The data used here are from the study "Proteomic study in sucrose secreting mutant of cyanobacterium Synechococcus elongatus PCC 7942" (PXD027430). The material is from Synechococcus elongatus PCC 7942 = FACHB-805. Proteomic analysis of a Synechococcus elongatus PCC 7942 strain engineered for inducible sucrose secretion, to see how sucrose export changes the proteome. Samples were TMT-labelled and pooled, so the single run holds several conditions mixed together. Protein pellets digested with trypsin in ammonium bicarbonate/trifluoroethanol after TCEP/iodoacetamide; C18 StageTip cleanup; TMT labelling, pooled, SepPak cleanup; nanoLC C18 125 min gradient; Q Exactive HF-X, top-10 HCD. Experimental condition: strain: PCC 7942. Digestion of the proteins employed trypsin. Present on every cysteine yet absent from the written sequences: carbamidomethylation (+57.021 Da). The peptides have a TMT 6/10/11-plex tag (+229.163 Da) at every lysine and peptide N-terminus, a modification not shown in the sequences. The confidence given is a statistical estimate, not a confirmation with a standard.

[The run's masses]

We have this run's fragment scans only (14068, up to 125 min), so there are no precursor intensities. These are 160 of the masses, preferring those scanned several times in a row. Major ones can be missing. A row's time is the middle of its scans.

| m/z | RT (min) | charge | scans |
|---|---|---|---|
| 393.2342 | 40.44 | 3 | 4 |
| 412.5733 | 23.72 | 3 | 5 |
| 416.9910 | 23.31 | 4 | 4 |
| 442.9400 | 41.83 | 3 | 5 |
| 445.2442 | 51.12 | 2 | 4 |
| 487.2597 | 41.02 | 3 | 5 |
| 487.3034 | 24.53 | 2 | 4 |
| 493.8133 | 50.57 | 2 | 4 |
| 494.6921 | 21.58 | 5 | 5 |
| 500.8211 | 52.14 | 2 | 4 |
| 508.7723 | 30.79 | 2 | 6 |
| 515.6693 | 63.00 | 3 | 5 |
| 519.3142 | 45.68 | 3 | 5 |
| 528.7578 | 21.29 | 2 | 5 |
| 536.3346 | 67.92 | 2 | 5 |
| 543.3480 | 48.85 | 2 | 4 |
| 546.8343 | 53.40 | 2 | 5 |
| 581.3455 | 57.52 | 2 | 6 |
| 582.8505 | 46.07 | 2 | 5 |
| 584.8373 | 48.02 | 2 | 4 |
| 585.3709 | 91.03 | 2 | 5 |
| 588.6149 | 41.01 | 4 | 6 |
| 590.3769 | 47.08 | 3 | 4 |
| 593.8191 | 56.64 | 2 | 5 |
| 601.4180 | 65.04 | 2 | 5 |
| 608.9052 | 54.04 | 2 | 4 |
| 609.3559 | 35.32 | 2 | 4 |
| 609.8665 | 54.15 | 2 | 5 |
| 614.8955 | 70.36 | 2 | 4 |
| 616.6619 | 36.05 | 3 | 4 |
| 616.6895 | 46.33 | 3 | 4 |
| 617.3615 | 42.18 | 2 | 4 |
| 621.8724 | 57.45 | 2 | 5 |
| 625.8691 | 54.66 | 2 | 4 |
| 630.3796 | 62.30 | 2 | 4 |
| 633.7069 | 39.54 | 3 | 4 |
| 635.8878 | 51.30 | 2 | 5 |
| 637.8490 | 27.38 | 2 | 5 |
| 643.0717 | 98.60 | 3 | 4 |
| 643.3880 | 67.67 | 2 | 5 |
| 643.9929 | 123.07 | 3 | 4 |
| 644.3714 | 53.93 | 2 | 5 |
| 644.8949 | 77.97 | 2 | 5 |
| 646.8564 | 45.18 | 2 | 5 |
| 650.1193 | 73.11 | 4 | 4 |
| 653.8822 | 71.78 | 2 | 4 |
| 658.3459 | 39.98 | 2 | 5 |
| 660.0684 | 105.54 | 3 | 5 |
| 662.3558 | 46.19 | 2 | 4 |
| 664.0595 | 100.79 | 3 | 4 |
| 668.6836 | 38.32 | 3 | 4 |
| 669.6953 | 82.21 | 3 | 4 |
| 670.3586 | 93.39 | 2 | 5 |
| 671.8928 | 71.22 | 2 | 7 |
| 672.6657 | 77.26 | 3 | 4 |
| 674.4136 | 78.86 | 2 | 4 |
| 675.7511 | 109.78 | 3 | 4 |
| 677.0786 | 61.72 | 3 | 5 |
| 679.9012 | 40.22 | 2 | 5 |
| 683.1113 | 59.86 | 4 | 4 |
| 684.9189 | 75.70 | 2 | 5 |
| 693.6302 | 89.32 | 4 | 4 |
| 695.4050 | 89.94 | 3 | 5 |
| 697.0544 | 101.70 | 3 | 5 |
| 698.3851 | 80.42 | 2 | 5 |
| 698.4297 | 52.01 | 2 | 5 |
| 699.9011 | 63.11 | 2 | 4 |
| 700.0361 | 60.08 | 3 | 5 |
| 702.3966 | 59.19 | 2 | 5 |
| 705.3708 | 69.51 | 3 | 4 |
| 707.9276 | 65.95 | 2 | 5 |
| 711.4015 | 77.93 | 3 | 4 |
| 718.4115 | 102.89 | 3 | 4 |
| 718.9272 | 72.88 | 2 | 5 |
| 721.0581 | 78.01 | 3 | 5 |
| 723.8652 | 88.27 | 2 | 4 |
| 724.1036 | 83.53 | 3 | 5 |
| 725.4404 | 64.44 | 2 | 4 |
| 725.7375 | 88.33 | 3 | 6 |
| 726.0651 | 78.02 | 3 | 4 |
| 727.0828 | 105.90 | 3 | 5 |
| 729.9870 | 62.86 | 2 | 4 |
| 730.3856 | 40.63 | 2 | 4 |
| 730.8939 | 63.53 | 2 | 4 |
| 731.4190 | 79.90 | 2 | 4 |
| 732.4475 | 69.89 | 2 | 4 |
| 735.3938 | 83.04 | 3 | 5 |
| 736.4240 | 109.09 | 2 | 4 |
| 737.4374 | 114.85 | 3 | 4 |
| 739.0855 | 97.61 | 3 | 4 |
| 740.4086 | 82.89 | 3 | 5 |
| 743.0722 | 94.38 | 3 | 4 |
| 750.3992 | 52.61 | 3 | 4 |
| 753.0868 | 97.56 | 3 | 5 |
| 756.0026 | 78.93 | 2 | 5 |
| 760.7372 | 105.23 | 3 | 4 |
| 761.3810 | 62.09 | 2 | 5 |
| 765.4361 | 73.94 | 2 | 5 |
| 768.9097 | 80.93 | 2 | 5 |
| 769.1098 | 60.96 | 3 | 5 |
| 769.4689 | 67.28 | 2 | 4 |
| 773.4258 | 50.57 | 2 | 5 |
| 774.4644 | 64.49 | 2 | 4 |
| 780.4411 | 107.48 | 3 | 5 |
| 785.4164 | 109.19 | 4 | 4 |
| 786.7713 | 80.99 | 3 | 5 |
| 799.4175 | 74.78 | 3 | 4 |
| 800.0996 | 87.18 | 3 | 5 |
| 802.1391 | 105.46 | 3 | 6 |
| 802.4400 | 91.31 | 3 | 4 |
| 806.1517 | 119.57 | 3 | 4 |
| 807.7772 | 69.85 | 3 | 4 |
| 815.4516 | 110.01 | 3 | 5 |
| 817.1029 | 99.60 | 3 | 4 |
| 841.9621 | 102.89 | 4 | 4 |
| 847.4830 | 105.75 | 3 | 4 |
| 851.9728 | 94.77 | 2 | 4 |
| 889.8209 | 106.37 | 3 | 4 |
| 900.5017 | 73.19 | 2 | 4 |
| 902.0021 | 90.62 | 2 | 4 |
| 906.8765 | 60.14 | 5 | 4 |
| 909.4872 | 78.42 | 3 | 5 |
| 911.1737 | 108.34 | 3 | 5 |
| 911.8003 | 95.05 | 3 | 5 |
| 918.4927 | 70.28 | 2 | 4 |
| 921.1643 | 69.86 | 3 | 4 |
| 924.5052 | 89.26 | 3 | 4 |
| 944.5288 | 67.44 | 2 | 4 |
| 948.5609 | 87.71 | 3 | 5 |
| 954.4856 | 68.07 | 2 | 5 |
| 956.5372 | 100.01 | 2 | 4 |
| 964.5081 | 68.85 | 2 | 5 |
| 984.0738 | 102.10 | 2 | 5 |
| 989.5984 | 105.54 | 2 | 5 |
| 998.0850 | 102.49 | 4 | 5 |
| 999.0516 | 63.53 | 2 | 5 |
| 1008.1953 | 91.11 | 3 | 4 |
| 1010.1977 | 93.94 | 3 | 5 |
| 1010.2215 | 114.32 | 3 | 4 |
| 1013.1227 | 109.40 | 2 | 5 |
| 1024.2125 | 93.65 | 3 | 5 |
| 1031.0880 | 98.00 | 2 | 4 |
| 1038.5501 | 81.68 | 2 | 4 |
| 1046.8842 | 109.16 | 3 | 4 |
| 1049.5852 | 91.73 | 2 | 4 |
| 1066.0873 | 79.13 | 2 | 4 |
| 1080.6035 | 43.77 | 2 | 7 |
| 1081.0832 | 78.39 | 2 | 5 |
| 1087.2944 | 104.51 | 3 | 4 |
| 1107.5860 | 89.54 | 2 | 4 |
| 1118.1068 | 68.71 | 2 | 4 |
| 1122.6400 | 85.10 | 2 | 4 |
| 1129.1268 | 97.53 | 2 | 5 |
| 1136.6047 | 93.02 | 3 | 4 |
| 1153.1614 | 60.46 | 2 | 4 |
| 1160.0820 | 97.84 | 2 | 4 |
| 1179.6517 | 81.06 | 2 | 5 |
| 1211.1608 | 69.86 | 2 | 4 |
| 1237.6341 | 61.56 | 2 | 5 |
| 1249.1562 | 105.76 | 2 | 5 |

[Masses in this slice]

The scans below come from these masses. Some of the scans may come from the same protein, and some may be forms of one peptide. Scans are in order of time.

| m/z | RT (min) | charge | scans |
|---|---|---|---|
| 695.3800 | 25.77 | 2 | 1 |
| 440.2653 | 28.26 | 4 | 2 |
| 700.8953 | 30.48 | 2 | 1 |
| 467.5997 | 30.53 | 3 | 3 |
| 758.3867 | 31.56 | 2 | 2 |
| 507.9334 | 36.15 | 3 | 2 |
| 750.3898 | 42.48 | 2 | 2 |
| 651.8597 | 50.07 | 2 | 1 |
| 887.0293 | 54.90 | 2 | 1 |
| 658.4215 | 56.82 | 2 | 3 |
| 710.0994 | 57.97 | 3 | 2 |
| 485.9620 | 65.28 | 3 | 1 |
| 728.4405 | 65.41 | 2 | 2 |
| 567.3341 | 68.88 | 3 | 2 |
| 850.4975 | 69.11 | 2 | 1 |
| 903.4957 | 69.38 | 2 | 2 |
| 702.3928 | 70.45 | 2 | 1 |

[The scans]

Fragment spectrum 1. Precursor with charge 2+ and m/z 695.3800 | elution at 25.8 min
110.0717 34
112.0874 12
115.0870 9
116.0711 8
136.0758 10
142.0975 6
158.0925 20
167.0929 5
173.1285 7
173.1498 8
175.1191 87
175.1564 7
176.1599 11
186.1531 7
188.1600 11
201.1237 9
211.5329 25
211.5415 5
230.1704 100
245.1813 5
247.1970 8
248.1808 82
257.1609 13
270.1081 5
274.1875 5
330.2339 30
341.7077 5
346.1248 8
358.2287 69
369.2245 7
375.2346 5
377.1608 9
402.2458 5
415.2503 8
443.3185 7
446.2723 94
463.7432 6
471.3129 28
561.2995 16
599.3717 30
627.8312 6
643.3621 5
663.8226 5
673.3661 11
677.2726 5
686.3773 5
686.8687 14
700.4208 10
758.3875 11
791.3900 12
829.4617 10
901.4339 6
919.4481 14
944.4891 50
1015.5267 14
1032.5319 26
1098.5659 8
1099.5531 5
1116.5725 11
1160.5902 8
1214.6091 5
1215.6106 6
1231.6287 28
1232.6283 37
Identified fragments:
y1+ 175.1191
y2+ 274.1875
y3+ 375.2346
y4+ 446.2723
y5+ 561.2995
y7+ 791.3900
y8+ 919.4481
y9+ 1032.5319
b1+ 358.2287
b2+ 471.3129
b3+ 599.3717
b4+ 700.4208
b5+ 829.4617
b6+ 944.4891
b7+ 1015.5267
b8+ 1116.5725
y1-NH3+ 158.0925
y2-NH3+ 257.1609
y8-H2O+ 901.4339
b8-H2O+ 1098.5659
b8-NH3+ 1099.5531
a1+ 330.2339
a2+ 443.3185
p-H2O++ 686.3773
p-NH3++ 686.8687
internal-TV-CO 173.1285
internal-TV 201.1237
internal-TED 346.1248
immonium R-NH3 112.0874
whole tag 230.1704
Best hit: QLQTEDATVR - 0.99
Protein: Small ribosomal subunit protein bS1 (rpsA, P46228)

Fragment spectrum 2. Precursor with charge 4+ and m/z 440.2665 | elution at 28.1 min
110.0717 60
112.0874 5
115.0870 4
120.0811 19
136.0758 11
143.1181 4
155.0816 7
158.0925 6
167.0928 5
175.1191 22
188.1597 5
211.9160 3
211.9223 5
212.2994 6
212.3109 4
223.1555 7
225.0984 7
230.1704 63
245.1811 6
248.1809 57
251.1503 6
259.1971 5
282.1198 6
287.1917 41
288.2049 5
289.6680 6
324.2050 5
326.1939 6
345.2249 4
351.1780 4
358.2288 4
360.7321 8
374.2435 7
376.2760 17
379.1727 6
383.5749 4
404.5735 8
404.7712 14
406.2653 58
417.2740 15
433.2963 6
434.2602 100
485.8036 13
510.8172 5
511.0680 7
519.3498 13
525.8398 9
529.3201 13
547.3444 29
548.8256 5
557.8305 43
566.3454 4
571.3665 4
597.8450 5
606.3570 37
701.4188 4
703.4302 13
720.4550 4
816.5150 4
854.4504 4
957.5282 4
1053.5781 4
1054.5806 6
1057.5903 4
Identified fragments:
y1+ 376.2760
y4+ 720.4550
y4++ 360.7321
y5++ 417.2740
y6++ 485.8036
y6+++ 324.2050
y7++ 529.3201
y8++ 557.8305
y9++ 606.3570
y9+++ 404.5735
b1+ 287.1917
b2+ 434.2602
b3+ 547.3444
b5+ 701.4188
y4-NH3+ 703.4302
y5-NH3+ 816.5150
y8-H2O++ 548.8256
y9-NH3++ 597.8450
a1+ 259.1971
a2+ 406.2653
a3+ 519.3498
internal-PG 155.0816
internal-HI-CO 223.1555
internal-SH 225.0984
internal-HI 251.1503
internal-GSH 282.1198
internal-PGSH 379.1727
immonium H 110.0717
immonium R-NH3 112.0874
immonium F 120.0811
whole tag 230.1704
Best hit: GFIPGSHISTRK - 0.99
Protein: Small ribosomal subunit protein bS1 (rpsA, P46228)

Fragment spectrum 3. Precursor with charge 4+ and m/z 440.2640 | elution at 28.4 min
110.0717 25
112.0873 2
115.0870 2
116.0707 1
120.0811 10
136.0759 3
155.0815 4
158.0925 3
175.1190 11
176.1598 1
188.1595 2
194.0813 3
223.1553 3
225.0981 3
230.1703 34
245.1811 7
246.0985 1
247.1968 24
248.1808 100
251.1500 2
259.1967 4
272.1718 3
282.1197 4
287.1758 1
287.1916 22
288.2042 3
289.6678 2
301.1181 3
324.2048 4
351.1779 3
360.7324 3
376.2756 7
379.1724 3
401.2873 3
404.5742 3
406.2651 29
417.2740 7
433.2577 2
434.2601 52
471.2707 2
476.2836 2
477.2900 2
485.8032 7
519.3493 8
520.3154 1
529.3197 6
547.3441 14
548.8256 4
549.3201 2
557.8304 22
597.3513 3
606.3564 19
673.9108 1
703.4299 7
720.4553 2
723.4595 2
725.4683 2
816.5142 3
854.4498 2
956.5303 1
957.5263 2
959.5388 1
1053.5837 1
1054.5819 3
Same precursor as scan 2 and at about the same time. Recurring here: scan 2's y4++, y5++, y6++, y6+++, y7++, y8++, y9++ and y9+++.
Identified fragments:
y1+ 376.2756
y4+ 720.4553
y4++ 360.7324
y5++ 417.2740
y6++ 485.8032
y6+++ 324.2048
y7++ 529.3197
y8++ 557.8304
y9++ 606.3564
y9+++ 404.5742
b1+ 287.1916
b2+ 434.2601
b3+ 547.3441
y4-NH3+ 703.4299
y5-NH3+ 816.5142
y6-NH3++ 477.2900
y7-H2O++ 520.3154
y8-H2O++ 548.8256
y8-NH3++ 549.3201
y9-H2O++ 597.3513
a1+ 259.1967
a2+ 406.2651
a3+ 519.3493
internal-PG 155.0815
internal-HI-CO 223.1553
internal-SH 225.0981
internal-HI 251.1500
internal-GSH 282.1197
internal-PGSH 379.1724
immonium H 110.0717
immonium R-NH3 112.0873
immonium F 120.0811
whole tag 230.1703
Best hit: GFIPGSHISTRK - 0.90
Protein: Small ribosomal subunit protein bS1 (rpsA, P46228)

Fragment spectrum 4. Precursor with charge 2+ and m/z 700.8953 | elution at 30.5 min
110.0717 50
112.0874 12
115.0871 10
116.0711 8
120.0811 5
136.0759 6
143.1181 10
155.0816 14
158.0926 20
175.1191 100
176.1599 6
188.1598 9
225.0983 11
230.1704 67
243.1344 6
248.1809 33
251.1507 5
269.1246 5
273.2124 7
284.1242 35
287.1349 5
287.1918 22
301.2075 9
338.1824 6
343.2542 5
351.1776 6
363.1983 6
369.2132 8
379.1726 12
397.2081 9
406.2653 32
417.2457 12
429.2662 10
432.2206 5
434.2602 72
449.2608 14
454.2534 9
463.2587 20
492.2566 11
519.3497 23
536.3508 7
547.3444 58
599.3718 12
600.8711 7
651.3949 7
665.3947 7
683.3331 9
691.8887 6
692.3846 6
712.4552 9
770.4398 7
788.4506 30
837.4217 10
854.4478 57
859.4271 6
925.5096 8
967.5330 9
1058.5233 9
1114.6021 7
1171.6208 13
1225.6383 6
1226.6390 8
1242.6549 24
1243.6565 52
Against scan 3, the neutral mass is about 357.25 Da lighter. Shared peaks include that scan's b1+, b2+ and b3+. Moved by the same mass: that scan's y4+ to 363.1983 (y3+ here).
Identified fragments:
y1+ 175.1191
y3+ 363.1983
y8+ 854.4478
y9+ 967.5330
y10+ 1114.6021
b1+ 287.1918
b2+ 434.2602
b3+ 547.3444
b6+ 788.4506
b7+ 925.5096
b7++ 463.2587
y1-NH3+ 158.0926
y8-NH3+ 837.4217
b6-H2O+ 770.4398
b7-H2O++ 454.2534
a2+ 406.2653
a3+ 519.3497
p-H2O++ 691.8887
p-NH3++ 692.3846
internal-PG 155.0816
internal-SH 225.0983
internal-HI 251.1507
internal-SHI 338.1824
internal-PGSH 379.1726
internal-PGSHI 492.2566
immonium H 110.0717
immonium R-NH3 112.0874
immonium F 120.0811
whole tag 230.1704
Best hit: GFIPGSHISTR - 0.99
Protein: Small ribosomal subunit protein bS1 (rpsA, P46228)

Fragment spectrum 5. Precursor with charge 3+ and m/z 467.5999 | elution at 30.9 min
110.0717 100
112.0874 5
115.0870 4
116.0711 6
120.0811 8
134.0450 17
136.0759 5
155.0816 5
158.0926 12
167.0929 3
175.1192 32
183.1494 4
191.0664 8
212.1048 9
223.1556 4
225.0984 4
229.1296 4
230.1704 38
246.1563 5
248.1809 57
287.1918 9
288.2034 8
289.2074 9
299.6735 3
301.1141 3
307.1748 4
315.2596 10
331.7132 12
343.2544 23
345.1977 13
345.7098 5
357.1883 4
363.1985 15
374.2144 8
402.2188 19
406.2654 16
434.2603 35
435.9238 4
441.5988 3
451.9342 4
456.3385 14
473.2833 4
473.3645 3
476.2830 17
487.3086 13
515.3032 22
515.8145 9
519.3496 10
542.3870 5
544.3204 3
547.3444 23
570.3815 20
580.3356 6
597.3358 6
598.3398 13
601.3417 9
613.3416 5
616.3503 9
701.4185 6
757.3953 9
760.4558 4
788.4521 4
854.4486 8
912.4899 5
Same neutral mass as scan 4, in a different charge state and at about the same time. The peaks in common include scan 4's b1+, b2+, b3+, b6+, y1+, y3+ and y8+.
Identified fragments:
y1+ 175.1192
y3+ 363.1985
y4+ 476.2830
y5+ 613.3416
y5++ 307.1748
y7+ 757.3953
y8+ 854.4486
b1+ 287.1918
b2+ 434.2603
b3+ 547.3444
b5+ 701.4185
b6+ 788.4521
y1-NH3+ 158.0926
a2+ 406.2654
a3+ 519.3496
a6+ 760.4558
internal-PG 155.0816
internal-SH 225.0984
immonium H 110.0717
immonium R-NH3 112.0874
immonium F 120.0811
whole tag 230.1704
Best hit: GFIPGSHISTR - 0.99
Protein: Small ribosomal subunit protein bS1 (rpsA, P46228)

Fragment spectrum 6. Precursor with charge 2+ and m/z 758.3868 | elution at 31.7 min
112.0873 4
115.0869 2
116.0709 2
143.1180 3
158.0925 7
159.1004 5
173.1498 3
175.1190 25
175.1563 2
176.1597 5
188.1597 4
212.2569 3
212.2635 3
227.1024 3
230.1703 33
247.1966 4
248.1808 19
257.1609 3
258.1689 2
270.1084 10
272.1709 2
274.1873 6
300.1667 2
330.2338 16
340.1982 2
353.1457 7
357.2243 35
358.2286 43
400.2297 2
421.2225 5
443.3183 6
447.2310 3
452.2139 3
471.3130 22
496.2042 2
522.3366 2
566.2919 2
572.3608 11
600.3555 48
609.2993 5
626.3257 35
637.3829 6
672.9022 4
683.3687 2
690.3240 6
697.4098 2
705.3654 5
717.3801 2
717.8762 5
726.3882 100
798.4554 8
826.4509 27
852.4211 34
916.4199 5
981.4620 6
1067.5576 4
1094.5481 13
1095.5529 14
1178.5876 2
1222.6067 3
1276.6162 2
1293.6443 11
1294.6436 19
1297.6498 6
Identified fragments:
y1+ 175.1190
y2+ 274.1873
y3+ 421.2225
y6+ 690.3240
y8+ 916.4199
b1+ 358.2286
b2+ 471.3130
b3+ 600.3555
b4+ 697.4098
b5+ 826.4509
b8+ 1095.5529
y1-NH3+ 158.0925
y2-NH3+ 257.1609
y3-CH4SO+ 357.2243
y6-CH4SO+ 626.3257
y8-CH4SO+ 852.4211
y9-CH4SO+ 981.4620
y10-CH4SO+ 1094.5481
b9-CH4SO+ 1178.5876
a1+ 330.2338
a2+ 443.3183
a3+ 572.3608
a5+ 798.4554
a8+ 1067.5576
p-CH4SO++ 726.3882
internal-PGD 270.1084
internal-PEPGD 496.2042
immonium R-NH3 112.0873
whole tag 230.1703
Best hit: QLEPEPGDM[Oxidation]VR - 0.99
Protein: Small ribosomal subunit protein bS1 (rpsA, P46228)

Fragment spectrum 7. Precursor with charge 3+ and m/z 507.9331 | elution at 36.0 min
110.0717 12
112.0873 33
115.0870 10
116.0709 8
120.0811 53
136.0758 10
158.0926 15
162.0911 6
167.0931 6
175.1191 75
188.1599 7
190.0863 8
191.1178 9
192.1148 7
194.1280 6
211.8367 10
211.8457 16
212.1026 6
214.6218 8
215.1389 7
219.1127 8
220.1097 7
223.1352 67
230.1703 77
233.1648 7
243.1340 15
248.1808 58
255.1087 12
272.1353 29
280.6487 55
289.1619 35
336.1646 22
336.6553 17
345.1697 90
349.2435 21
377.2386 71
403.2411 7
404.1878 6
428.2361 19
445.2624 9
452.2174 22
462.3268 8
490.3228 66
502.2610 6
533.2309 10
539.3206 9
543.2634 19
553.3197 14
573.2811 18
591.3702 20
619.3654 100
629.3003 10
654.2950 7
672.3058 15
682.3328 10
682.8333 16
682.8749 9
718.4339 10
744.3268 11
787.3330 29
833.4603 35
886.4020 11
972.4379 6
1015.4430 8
Identified fragments:
y1+ 175.1191
y2+ 289.1619
y3+ 445.2624
y3++ 223.1352
y4++ 280.6487
y5++ 345.1697
y7++ 452.2174
y9++ 573.2811
b1+ 377.2386
b2+ 490.3228
b3+ 619.3654
b4+ 718.4339
b5+ 833.4603
y1-NH3+ 158.0926
y2-NH3+ 272.1353
y3-NH3+ 428.2361
y3-NH3++ 214.6218
y4-NH3+ 543.2634
y5-NH3+ 672.3058
y5-H2O++ 336.1646
y5-NH3++ 336.6553
y6-NH3+ 787.3330
y7-NH3+ 886.4020
y8-NH3+ 1015.4430
a1+ 349.2435
a2+ 462.3268
a3+ 591.3702
p-NH3+++ 502.2610
internal-LE-CO 215.1389
internal-LE 243.1340
immonium R-NH3 112.0873
immonium F 120.0811
whole tag 230.1703
Best hit: FLEVDEDRNR - 0.99
Protein: Small ribosomal subunit protein bS1 (rpsA, P46228)

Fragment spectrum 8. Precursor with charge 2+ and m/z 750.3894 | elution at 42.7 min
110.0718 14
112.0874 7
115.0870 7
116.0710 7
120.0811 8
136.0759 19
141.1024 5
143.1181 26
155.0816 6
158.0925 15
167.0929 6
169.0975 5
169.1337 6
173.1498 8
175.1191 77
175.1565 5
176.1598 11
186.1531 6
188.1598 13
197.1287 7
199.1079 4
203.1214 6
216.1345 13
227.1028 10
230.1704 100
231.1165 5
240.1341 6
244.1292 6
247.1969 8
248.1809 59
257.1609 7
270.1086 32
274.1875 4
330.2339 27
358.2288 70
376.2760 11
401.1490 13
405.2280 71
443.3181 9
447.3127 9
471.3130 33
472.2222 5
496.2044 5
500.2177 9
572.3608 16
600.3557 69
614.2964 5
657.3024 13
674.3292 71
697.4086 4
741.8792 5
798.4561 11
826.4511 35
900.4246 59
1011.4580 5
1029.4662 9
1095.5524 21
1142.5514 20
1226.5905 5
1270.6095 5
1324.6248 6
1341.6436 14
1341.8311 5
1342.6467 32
Compared with scan 6, this peptide measures about 15.99 Da lighter. The peaks in common include that scan's b1+, b2+, b3+, b4+, b5+, b8+, y1+ and y2+. Shifted by that mass: scan 6's y3+ to 405.2280, y6+ to 674.3292, y8+ to 900.4246.
Identified fragments:
y1+ 175.1191
y2+ 274.1875
y3+ 405.2280
y6+ 674.3292
y8+ 900.4246
y9+ 1029.4662
y10+ 1142.5514
b1+ 358.2288
b2+ 471.3130
b3+ 600.3557
b4+ 697.4086
b5+ 826.4511
b8+ 1095.5524
b9+ 1226.5905
y1-NH3+ 158.0925
y2-NH3+ 257.1609
y6-NH3+ 657.3024
y9-H2O+ 1011.4580
a1+ 330.2339
a2+ 443.3181
a3+ 572.3608
a5+ 798.4561
p-NH3++ 741.8792
internal-PG 155.0816
internal-EP-CO 199.1079
internal-MV-CO 203.1214
internal-EP 227.1028
internal-MV 231.1165
internal-PGD 270.1086
internal-PGDM 401.1490
internal-PEPGD 496.2044
internal-PGDMV 500.2177
immonium R-NH3 112.0874
whole tag 230.1704
Best hit: QLEPEPGDMVR - 0.99
Protein: Small ribosomal subunit protein bS1 (rpsA, P46228)

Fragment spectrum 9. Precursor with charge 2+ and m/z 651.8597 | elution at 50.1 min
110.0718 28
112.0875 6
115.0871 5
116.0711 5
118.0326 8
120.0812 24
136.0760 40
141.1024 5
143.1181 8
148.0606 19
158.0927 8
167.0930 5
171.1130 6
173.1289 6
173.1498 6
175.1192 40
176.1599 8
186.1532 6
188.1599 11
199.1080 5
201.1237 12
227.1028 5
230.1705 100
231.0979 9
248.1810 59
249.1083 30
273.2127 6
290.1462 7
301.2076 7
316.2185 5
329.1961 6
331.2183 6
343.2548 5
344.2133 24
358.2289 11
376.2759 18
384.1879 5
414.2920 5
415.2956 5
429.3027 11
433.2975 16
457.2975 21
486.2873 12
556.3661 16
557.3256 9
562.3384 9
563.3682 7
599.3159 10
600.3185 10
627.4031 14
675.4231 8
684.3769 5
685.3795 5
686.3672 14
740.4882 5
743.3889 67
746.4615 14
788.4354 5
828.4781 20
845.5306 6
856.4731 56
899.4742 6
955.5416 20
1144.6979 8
Identified fragments:
y1+ 148.0606
y2+ 249.1083
b1+ 358.2289
b2+ 486.2873
b3+ 557.3256
b4+ 686.3672
b5+ 743.3889
b6+ 856.4731
b7+ 955.5416
y2-H2O+ 231.0979
a6+ 828.4781
whole tag 230.1705
Best hit: QQAEGLVVTE - 0.99
Protein: Small ribosomal subunit protein bS1 (rpsA, P46228)
Further peaks fit a co-eluting peptide: NLVALEGK [z=2] - y1+ 376.2759, y2+ 433.2975, b2+ 457.2975, b3+ 556.3661, y3+ 562.3384, b4+ 627.4031, y4+ 675.4231, b5+ 740.4882, y5+ 746.4615, y6+ 845.5306

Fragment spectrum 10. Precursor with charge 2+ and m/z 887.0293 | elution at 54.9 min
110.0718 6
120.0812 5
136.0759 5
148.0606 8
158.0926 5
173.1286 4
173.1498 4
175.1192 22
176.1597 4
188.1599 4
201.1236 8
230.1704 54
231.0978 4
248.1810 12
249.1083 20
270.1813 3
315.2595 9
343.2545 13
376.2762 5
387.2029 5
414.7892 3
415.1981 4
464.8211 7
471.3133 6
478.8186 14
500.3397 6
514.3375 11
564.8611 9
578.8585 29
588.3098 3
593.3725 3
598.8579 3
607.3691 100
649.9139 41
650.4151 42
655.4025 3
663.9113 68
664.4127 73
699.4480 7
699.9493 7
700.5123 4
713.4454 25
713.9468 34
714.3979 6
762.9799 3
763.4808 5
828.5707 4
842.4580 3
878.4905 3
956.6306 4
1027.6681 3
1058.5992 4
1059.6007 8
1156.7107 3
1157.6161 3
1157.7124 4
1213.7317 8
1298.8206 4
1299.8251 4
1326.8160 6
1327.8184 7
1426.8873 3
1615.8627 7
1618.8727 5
Relative to scan 9, the neutral mass is about 470.34 Da heavier. Shared peaks include scan 9's y1+ and y2+. Moved by the same mass: scan 9's b1+ to 828.5707 (b3+ here), b2+ to 956.6306 (b4+ here), b3+ to 1027.6681 (b5+ here), b4+ to 1156.7107 (b6+ here), b5+ to 1213.7317 (b7+ here).
Identified fragments:
y1+ 148.0606
y2+ 249.1083
b1+ 343.2545
b2+ 700.5123
b3+ 828.5707
b4+ 956.6306
b5+ 1027.6681
b6+ 1156.7107
b6++ 578.8585
b7+ 1213.7317
b7++ 607.3691
b8+ 1326.8160
b8++ 663.9113
b9++ 713.4454
b10++ 762.9799
y2-H2O+ 231.0978
b7-NH3++ 598.8579
b8-NH3++ 655.4025
a1+ 315.2595
a8+ 1298.8206
internal-GLV 270.1813
whole tag 230.1704
b8++ 13C 664.4127
b9++ 13C 713.9468
b10++ 13C 763.4808
b6+ 13C 1157.7124
a8+ 13C 1299.8251
b8+ 13C 1327.8184
Best hit: LKQQAEGLVVTE - 0.99
Protein: Small ribosomal subunit protein bS1 (rpsA, P46228)

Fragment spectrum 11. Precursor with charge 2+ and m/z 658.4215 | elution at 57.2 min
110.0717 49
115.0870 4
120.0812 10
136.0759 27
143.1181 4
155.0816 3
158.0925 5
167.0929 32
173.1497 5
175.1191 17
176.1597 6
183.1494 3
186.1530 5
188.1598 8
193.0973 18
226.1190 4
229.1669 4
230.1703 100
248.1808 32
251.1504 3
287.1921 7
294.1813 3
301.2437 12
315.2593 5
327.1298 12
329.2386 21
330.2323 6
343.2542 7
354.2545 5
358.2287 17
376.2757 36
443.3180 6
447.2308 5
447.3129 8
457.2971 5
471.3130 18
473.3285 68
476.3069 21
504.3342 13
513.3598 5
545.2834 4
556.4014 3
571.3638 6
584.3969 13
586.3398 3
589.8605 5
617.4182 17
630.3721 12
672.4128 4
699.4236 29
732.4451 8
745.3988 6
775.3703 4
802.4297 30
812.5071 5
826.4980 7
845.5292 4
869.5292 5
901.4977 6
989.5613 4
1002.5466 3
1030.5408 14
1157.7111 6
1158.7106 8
Identified fragments:
y1+ 376.2757
y2+ 447.3129
y3+ 504.3342
y4+ 617.4182
y5+ 732.4451
y6+ 845.5292
b1+ 287.1921
b2+ 358.2287
b3+ 471.3130
b4+ 584.3969
b5+ 699.4236
b6+ 812.5071
b7+ 869.5292
a2+ 330.2323
a3+ 443.3180
a4+ 556.4014
whole tag 230.1703
Best hit: GALIDIGAK - 0.99
Protein: Small ribosomal subunit protein bS1 (rpsA, P46228)

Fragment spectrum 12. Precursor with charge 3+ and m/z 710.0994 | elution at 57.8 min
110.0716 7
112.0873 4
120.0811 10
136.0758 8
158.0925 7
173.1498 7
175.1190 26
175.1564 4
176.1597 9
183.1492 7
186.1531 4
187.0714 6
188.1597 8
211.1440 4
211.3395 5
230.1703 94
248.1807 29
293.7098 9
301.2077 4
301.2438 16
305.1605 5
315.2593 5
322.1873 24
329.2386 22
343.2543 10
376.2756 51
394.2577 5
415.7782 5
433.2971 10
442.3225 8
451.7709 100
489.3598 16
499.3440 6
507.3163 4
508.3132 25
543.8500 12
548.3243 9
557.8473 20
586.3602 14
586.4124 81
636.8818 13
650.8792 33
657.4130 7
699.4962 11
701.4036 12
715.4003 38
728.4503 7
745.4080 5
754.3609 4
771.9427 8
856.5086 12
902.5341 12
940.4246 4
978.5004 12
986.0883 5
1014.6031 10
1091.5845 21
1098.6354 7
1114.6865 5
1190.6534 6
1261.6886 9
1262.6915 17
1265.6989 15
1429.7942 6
Identified fragments:
y1+ 376.2756
y2+ 489.3598
y3+ 586.4124
y3++ 293.7098
y4+ 699.4962
y7+ 1014.6031
b1+ 301.2077
b3++ 394.2577
b4+ 902.5341
b4++ 451.7709
b5++ 508.3132
b6+ 1114.6865
b6++ 557.8473
b7++ 586.3602
b8++ 650.8792
b9+ 1429.7942
b9++ 715.4003
b10++ 771.9427
internal-LP-CO 183.1492
internal-GE 187.0714
internal-LP 211.1440
whole tag 230.1703
Best hit: AKEDLVGEELPLK - 0.99
Protein: Small ribosomal subunit protein bS1 (rpsA, P46228)
Further peaks fit a co-eluting peptide: VLGGTAQLEFR [z=2] - y1+ 175.1190, y2+ 322.1873, b2+ 442.3225, b3+ 499.3440, b5+ 657.4130, b6+ 728.4503, b7+ 856.5086, y9+ 978.5004, y10+ 1091.5845, b9+ 1098.6354

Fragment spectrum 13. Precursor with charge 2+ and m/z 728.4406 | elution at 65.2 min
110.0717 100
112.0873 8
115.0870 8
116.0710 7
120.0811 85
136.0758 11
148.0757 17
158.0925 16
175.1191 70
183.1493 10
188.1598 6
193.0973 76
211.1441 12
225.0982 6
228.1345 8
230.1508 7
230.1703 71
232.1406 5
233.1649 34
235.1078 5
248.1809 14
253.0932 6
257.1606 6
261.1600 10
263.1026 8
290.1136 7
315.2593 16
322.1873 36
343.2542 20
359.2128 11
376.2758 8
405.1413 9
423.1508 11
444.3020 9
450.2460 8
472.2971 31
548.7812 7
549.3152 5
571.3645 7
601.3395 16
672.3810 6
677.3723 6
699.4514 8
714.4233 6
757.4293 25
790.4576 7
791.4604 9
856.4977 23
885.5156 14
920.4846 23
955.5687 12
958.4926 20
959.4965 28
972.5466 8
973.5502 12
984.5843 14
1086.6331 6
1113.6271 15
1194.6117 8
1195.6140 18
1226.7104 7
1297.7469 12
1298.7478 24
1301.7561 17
Identified fragments:
y1+ 175.1191
y7+ 699.4514
y9+ 885.5156
y10+ 984.5843
y11+ 1113.6271
b1+ 343.2542
b2+ 472.2971
b3+ 571.3645
b5+ 757.4293
b6+ 856.4977
b7+ 955.5687
y1-NH3+ 158.0925
y2-NH3+ 257.1606
a1+ 315.2593
a2+ 444.3020
internal-VGA 228.1345
immonium R-NH3 112.0873
whole tag 230.1703
Best hit: LEVGEVVVGAVR - 0.99
Protein: Small ribosomal subunit protein bS1 (rpsA, P46228)
Further peaks fit a co-eluting peptide: EIELEDHIENTGVALIR [z=3] - b3+ 601.3395, b4+ 714.4233, b6+ 958.4926, y9+ 972.5466

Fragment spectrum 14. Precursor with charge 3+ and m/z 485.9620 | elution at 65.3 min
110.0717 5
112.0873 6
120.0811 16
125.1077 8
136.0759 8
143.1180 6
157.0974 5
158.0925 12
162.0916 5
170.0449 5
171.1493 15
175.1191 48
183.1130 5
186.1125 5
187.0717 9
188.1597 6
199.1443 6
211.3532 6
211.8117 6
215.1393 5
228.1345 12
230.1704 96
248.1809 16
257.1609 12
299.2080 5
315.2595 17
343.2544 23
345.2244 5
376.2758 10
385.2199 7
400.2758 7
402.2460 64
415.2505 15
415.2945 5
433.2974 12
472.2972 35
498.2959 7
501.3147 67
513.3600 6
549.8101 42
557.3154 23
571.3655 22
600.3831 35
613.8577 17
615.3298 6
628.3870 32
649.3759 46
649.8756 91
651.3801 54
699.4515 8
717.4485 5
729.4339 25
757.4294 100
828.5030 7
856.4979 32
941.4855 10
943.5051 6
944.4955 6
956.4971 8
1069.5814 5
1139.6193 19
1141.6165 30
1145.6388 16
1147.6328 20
Same neutral mass as scan 13, in a different charge state and at about the same time. Shared peaks include scan 13's b1+, b2+, b3+, b5+, b6+, y1+ and y7+.
Identified fragments:
y1+ 175.1191
y3+ 345.2244
y4+ 402.2460
y5+ 501.3147
y6+ 600.3831
y7+ 699.4515
y11++ 557.3154
b1+ 343.2544
b2+ 472.2972
b3+ 571.3655
b4+ 628.3870
b5+ 757.4294
b6+ 856.4979
y1-NH3+ 158.0925
y2-NH3+ 257.1609
y4-NH3+ 385.2199
a1+ 315.2595
a5+ 729.4339
a6+ 828.5030
internal-VG 157.0974
internal-VV-CO 171.1493
internal-GE 187.0717
internal-VV 199.1443
internal-VGA 228.1345
immonium R-NH3 112.0873
whole tag 230.1704
Best hit: LEVGEVVVGAVR - 0.99
Protein: Small ribosomal subunit protein bS1 (rpsA, P46228)

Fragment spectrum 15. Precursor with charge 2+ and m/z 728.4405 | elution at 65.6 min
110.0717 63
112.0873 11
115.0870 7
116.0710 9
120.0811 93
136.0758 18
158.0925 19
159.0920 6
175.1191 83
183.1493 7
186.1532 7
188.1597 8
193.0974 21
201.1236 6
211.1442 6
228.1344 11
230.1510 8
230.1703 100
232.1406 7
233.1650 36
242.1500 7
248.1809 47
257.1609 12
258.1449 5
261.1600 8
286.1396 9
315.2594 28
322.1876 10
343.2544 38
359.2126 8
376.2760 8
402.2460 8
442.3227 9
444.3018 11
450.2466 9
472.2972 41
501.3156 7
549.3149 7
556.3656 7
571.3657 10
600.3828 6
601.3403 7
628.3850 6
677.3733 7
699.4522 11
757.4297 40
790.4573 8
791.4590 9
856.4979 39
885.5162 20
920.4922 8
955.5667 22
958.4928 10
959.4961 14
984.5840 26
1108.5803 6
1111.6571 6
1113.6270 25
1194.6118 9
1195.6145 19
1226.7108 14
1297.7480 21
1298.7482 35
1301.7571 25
Same precursor as scan 13 and at about the same time. Recurring here: that scan's b5+, b6+, b7+, y1+, y7+, y9+, y10+ and y11+.
Identified fragments:
y1+ 175.1191
y4+ 402.2460
y5+ 501.3156
y6+ 600.3828
y7+ 699.4522
y9+ 885.5162
y10+ 984.5840
y11+ 1113.6270
b1+ 343.2544
b2+ 472.2972
b3+ 571.3657
b4+ 628.3850
b5+ 757.4297
b6+ 856.4979
b7+ 955.5667
b9+ 1111.6571
y1-NH3+ 158.0925
y2-NH3+ 257.1609
a1+ 315.2594
a2+ 444.3018
internal-VGA 228.1344
internal-EVG 286.1396
immonium R-NH3 112.0873
whole tag 230.1703
Best hit: LEVGEVVVGAVR - 0.99
Protein: Small ribosomal subunit protein bS1 (rpsA, P46228)

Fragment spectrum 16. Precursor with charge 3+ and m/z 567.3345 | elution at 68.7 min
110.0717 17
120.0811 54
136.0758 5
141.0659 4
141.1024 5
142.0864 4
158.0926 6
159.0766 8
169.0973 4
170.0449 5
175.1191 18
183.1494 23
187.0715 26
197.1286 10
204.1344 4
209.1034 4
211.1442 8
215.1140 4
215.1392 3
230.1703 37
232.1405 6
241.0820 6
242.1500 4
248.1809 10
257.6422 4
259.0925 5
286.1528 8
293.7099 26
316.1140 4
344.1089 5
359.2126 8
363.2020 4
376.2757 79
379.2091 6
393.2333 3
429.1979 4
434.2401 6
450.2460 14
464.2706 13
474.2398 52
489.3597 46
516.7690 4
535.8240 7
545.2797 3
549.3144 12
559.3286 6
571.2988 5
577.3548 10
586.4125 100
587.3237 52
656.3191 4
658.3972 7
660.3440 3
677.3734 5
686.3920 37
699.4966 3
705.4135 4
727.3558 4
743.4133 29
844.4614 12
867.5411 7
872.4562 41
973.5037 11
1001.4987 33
Against scan 12, this peptide measures about 428.29 Da lighter. Shared peaks include that scan's y1+, y2+, y3+, y3++ and y4+. Shifted by that mass: that scan's b4+ to 474.2398 (b2+ here), b6+ to 686.3920 (b4+ here), b9+ to 1001.4987 (b7+ here).
Identified fragments:
y1+ 376.2757
y2+ 489.3597
y3+ 586.4125
y3++ 293.7099
y4+ 699.4966
b1+ 359.2126
b2+ 474.2398
b3+ 587.3237
b4+ 686.3920
b5+ 743.4133
b6+ 872.4562
b7+ 1001.4987
a3+ 559.3286
a4+ 658.3972
a6+ 844.4614
a7+ 973.5037
internal-GE-CO 159.0766
internal-LP-CO 183.1494
internal-GE 187.0715
internal-LP 211.1442
internal-EE-H2O 241.0820
internal-EE 259.0925
internal-GEE 316.1140
internal-GEEL 429.1979
whole tag 230.1703
Best hit: EDLVGEELPLK - 0.99
Protein: Small ribosomal subunit protein bS1 (rpsA, P46228)

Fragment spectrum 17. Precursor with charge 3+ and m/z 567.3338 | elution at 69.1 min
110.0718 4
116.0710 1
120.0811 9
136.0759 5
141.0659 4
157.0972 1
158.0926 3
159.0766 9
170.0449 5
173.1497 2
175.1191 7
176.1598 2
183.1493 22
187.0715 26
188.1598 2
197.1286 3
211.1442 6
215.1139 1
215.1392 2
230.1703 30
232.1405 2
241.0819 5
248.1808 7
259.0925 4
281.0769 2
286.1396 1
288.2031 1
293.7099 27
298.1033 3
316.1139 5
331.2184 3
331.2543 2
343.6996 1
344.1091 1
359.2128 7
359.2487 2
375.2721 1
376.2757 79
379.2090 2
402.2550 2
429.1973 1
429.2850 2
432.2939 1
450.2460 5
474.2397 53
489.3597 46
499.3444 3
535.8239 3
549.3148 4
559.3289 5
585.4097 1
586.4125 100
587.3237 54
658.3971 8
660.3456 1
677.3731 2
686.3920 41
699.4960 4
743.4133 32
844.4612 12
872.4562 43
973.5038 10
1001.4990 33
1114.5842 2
Same precursor as scan 16 and at about the same time. The peaks in common include that scan's b5+, b6+, b7+, y1+, y2+, y3+, y3++ and y4+.
Identified fragments:
y1+ 376.2757
y2+ 489.3597
y3+ 586.4125
y3++ 293.7099
y4+ 699.4960
b1+ 359.2128
b2+ 474.2397
b3+ 587.3237
b4+ 686.3920
b5+ 743.4133
b6+ 872.4562
b7+ 1001.4990
b8+ 1114.5842
y1-NH3+ 359.2487
a1+ 331.2184
a3+ 559.3289
a4+ 658.3971
a6+ 844.4612
a7+ 973.5038
internal-VG 157.0972
internal-GE-CO 159.0766
internal-LP-CO 183.1493
internal-GE 187.0715
internal-LP 211.1442
internal-EE-H2O 241.0819
internal-EE 259.0925
internal-VGE 286.1396
internal-GEE-H2O 298.1033
internal-GEE 316.1139
internal-GEEL 429.1973
whole tag 230.1703
Best hit: EDLVGEELPLK - 0.99
Protein: Small ribosomal subunit protein bS1 (rpsA, P46228)

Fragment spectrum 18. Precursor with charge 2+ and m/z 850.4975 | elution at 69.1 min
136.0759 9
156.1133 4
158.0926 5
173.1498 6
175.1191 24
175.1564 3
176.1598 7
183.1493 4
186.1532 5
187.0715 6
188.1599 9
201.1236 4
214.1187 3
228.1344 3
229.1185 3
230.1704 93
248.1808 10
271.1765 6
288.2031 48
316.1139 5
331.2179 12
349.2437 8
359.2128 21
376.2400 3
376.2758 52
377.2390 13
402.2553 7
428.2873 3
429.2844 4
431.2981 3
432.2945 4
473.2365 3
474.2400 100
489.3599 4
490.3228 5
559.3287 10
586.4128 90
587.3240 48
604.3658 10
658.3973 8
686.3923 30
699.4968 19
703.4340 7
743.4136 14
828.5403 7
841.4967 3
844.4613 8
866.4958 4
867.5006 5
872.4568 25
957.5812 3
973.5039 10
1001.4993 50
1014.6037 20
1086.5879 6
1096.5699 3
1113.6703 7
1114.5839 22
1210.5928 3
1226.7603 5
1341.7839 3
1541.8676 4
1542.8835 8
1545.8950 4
The same neutral mass as scan 17, in a different charge state and at about the same time. Recurring here: that scan's b5+, b6+, b7+, b8+, y1+, y2+, y3+ and y4+.
Identified fragments:
y1+ 376.2758
y2+ 489.3599
y3+ 586.4128
y4+ 699.4968
y5+ 828.5403
y6+ 957.5812
y7+ 1014.6037
y8+ 1113.6703
y9+ 1226.7603
y10+ 1341.7839
b1+ 359.2128
b2+ 474.2400
b3+ 587.3240
b4+ 686.3923
b5+ 743.4136
b6+ 872.4568
b7+ 1001.4993
b8+ 1114.5839
b8-H2O+ 1096.5699
a1+ 331.2179
a3+ 559.3287
a4+ 658.3973
a6+ 844.4613
a7+ 973.5039
a8+ 1086.5879
p-H2O++ 841.4967
internal-GE 187.0715
internal-DL-CO 201.1236
internal-DL 229.1185
internal-GEE 316.1139
whole tag 230.1704
Best hit: EDLVGEELPLK - 0.99
Protein: Small ribosomal subunit protein bS1 (rpsA, P46228)

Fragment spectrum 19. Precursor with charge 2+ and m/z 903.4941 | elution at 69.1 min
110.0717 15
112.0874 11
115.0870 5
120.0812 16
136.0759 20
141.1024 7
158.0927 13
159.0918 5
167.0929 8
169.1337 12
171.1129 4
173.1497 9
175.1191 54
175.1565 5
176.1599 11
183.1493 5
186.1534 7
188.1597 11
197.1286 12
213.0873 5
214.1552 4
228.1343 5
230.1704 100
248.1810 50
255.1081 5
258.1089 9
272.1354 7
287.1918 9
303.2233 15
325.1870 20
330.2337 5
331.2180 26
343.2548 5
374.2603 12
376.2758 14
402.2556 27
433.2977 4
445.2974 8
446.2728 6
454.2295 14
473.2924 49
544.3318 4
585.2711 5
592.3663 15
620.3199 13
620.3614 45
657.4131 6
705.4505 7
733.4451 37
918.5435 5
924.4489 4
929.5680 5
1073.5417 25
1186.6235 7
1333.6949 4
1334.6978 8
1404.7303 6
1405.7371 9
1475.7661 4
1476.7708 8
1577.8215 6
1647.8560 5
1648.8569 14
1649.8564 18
Identified fragments:
y1+ 175.1191
y5+ 620.3199
y9+ 1073.5417
y10+ 1186.6235
y11+ 1333.6949
y13+ 1475.7661
b1+ 331.2180
b2+ 402.2556
b3+ 473.2924
b4+ 620.3614
b5+ 733.4451
b7+ 929.5680
b11+ 1404.7303
y1-NH3+ 158.0927
y2-NH3+ 272.1354
a1+ 303.2233
a2+ 374.2603
a3+ 445.2974
a4+ 592.3663
a5+ 705.4505
internal-PV-CO 169.1337
internal-PV 197.1286
internal-VQ 228.1343
internal-QE 258.1089
internal-PVQ 325.1870
internal-PVQE 454.2295
internal-PVQEM 585.2711
immonium R-NH3 112.0874
immonium F 120.0812
whole tag 230.1704
b11+ 13C 1405.7371
Best hit: TAAFLPVQEMSINR - 0.99
Protein: Small ribosomal subunit protein bS1 (rpsA, P46228)

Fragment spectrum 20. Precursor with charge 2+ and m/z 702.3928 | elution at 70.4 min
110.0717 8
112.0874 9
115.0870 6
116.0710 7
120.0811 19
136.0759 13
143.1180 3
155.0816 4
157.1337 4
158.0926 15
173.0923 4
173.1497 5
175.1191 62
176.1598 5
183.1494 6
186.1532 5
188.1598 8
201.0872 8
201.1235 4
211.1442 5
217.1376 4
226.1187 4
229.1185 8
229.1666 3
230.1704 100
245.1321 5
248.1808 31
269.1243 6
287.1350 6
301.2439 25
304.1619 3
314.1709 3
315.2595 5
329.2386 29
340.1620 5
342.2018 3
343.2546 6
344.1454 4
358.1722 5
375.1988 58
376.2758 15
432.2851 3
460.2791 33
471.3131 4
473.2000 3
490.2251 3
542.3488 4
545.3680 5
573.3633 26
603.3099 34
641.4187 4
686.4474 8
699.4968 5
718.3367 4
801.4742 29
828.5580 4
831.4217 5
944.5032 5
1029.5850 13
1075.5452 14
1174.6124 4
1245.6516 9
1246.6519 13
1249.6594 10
Identified fragments:
y1+ 175.1191
y2+ 304.1619
y3+ 375.1988
y4+ 490.2251
y5+ 603.3099
y6+ 718.3367
y7+ 831.4217
y8+ 944.5032
y9+ 1075.5452
b1+ 329.2386
b2+ 460.2791
b3+ 573.3633
b4+ 686.4474
b5+ 801.4742
b7+ 1029.5850
y1-NH3+ 158.0926
y2-NH3+ 287.1350
y3-NH3+ 358.1722
y4-NH3+ 473.2000
a1+ 301.2439
a2+ 432.2851
a3+ 545.3680
internal-AE-CO 173.0923
internal-AE 201.0872
internal-ID-CO 201.1235
internal-MI-CO 217.1376
internal-ID 229.1185
internal-MI 245.1321
internal-IID 342.2018
internal-DLD 344.1454
immonium R-NH3 112.0874
whole tag 230.1704
Best hit: VMIIDLDAER - 0.99
Protein: Small ribosomal subunit protein bS1 (rpsA, P46228)

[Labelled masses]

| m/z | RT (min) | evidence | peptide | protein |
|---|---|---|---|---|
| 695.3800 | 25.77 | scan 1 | QLQTEDATVR | rpsA |
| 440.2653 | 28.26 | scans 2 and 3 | GFIPGSHISTRK | rpsA |
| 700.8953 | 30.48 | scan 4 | GFIPGSHISTR | rpsA |
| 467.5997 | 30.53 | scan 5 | GFIPGSHISTR | rpsA |
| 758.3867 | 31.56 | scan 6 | QLEPEPGDM[Oxidation]VR | rpsA |
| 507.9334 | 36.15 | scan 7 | FLEVDEDRNR | rpsA |
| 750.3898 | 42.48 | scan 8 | QLEPEPGDMVR | rpsA |
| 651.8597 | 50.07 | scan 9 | QQAEGLVVTE | rpsA |
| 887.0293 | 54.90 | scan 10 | LKQQAEGLVVTE | rpsA |
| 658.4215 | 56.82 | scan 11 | GALIDIGAK | rpsA |
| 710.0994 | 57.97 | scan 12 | AKEDLVGEELPLK | rpsA |
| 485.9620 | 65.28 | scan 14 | LEVGEVVVGAVR | rpsA |
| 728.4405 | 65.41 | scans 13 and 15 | LEVGEVVVGAVR | rpsA |
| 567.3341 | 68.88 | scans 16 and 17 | EDLVGEELPLK | rpsA |
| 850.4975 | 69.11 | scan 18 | EDLVGEELPLK | rpsA |
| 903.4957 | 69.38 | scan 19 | TAAFLPVQEMSINR | rpsA |
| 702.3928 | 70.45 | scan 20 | VMIIDLDAER | rpsA |

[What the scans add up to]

- Scans 1, 2, 3, 4, 5, 6, 7, 8, 9, 10, 11, 12, 13, 14, 15, 16, 17, 18, 19 and 20: 13 peptides of Small ribosomal subunit protein bS1 (rpsA, P46228). These scans cover residues 46-68, 114-123, 143-177, 194-205, 248-257, 266-276 and 296-307 of its 307 residues.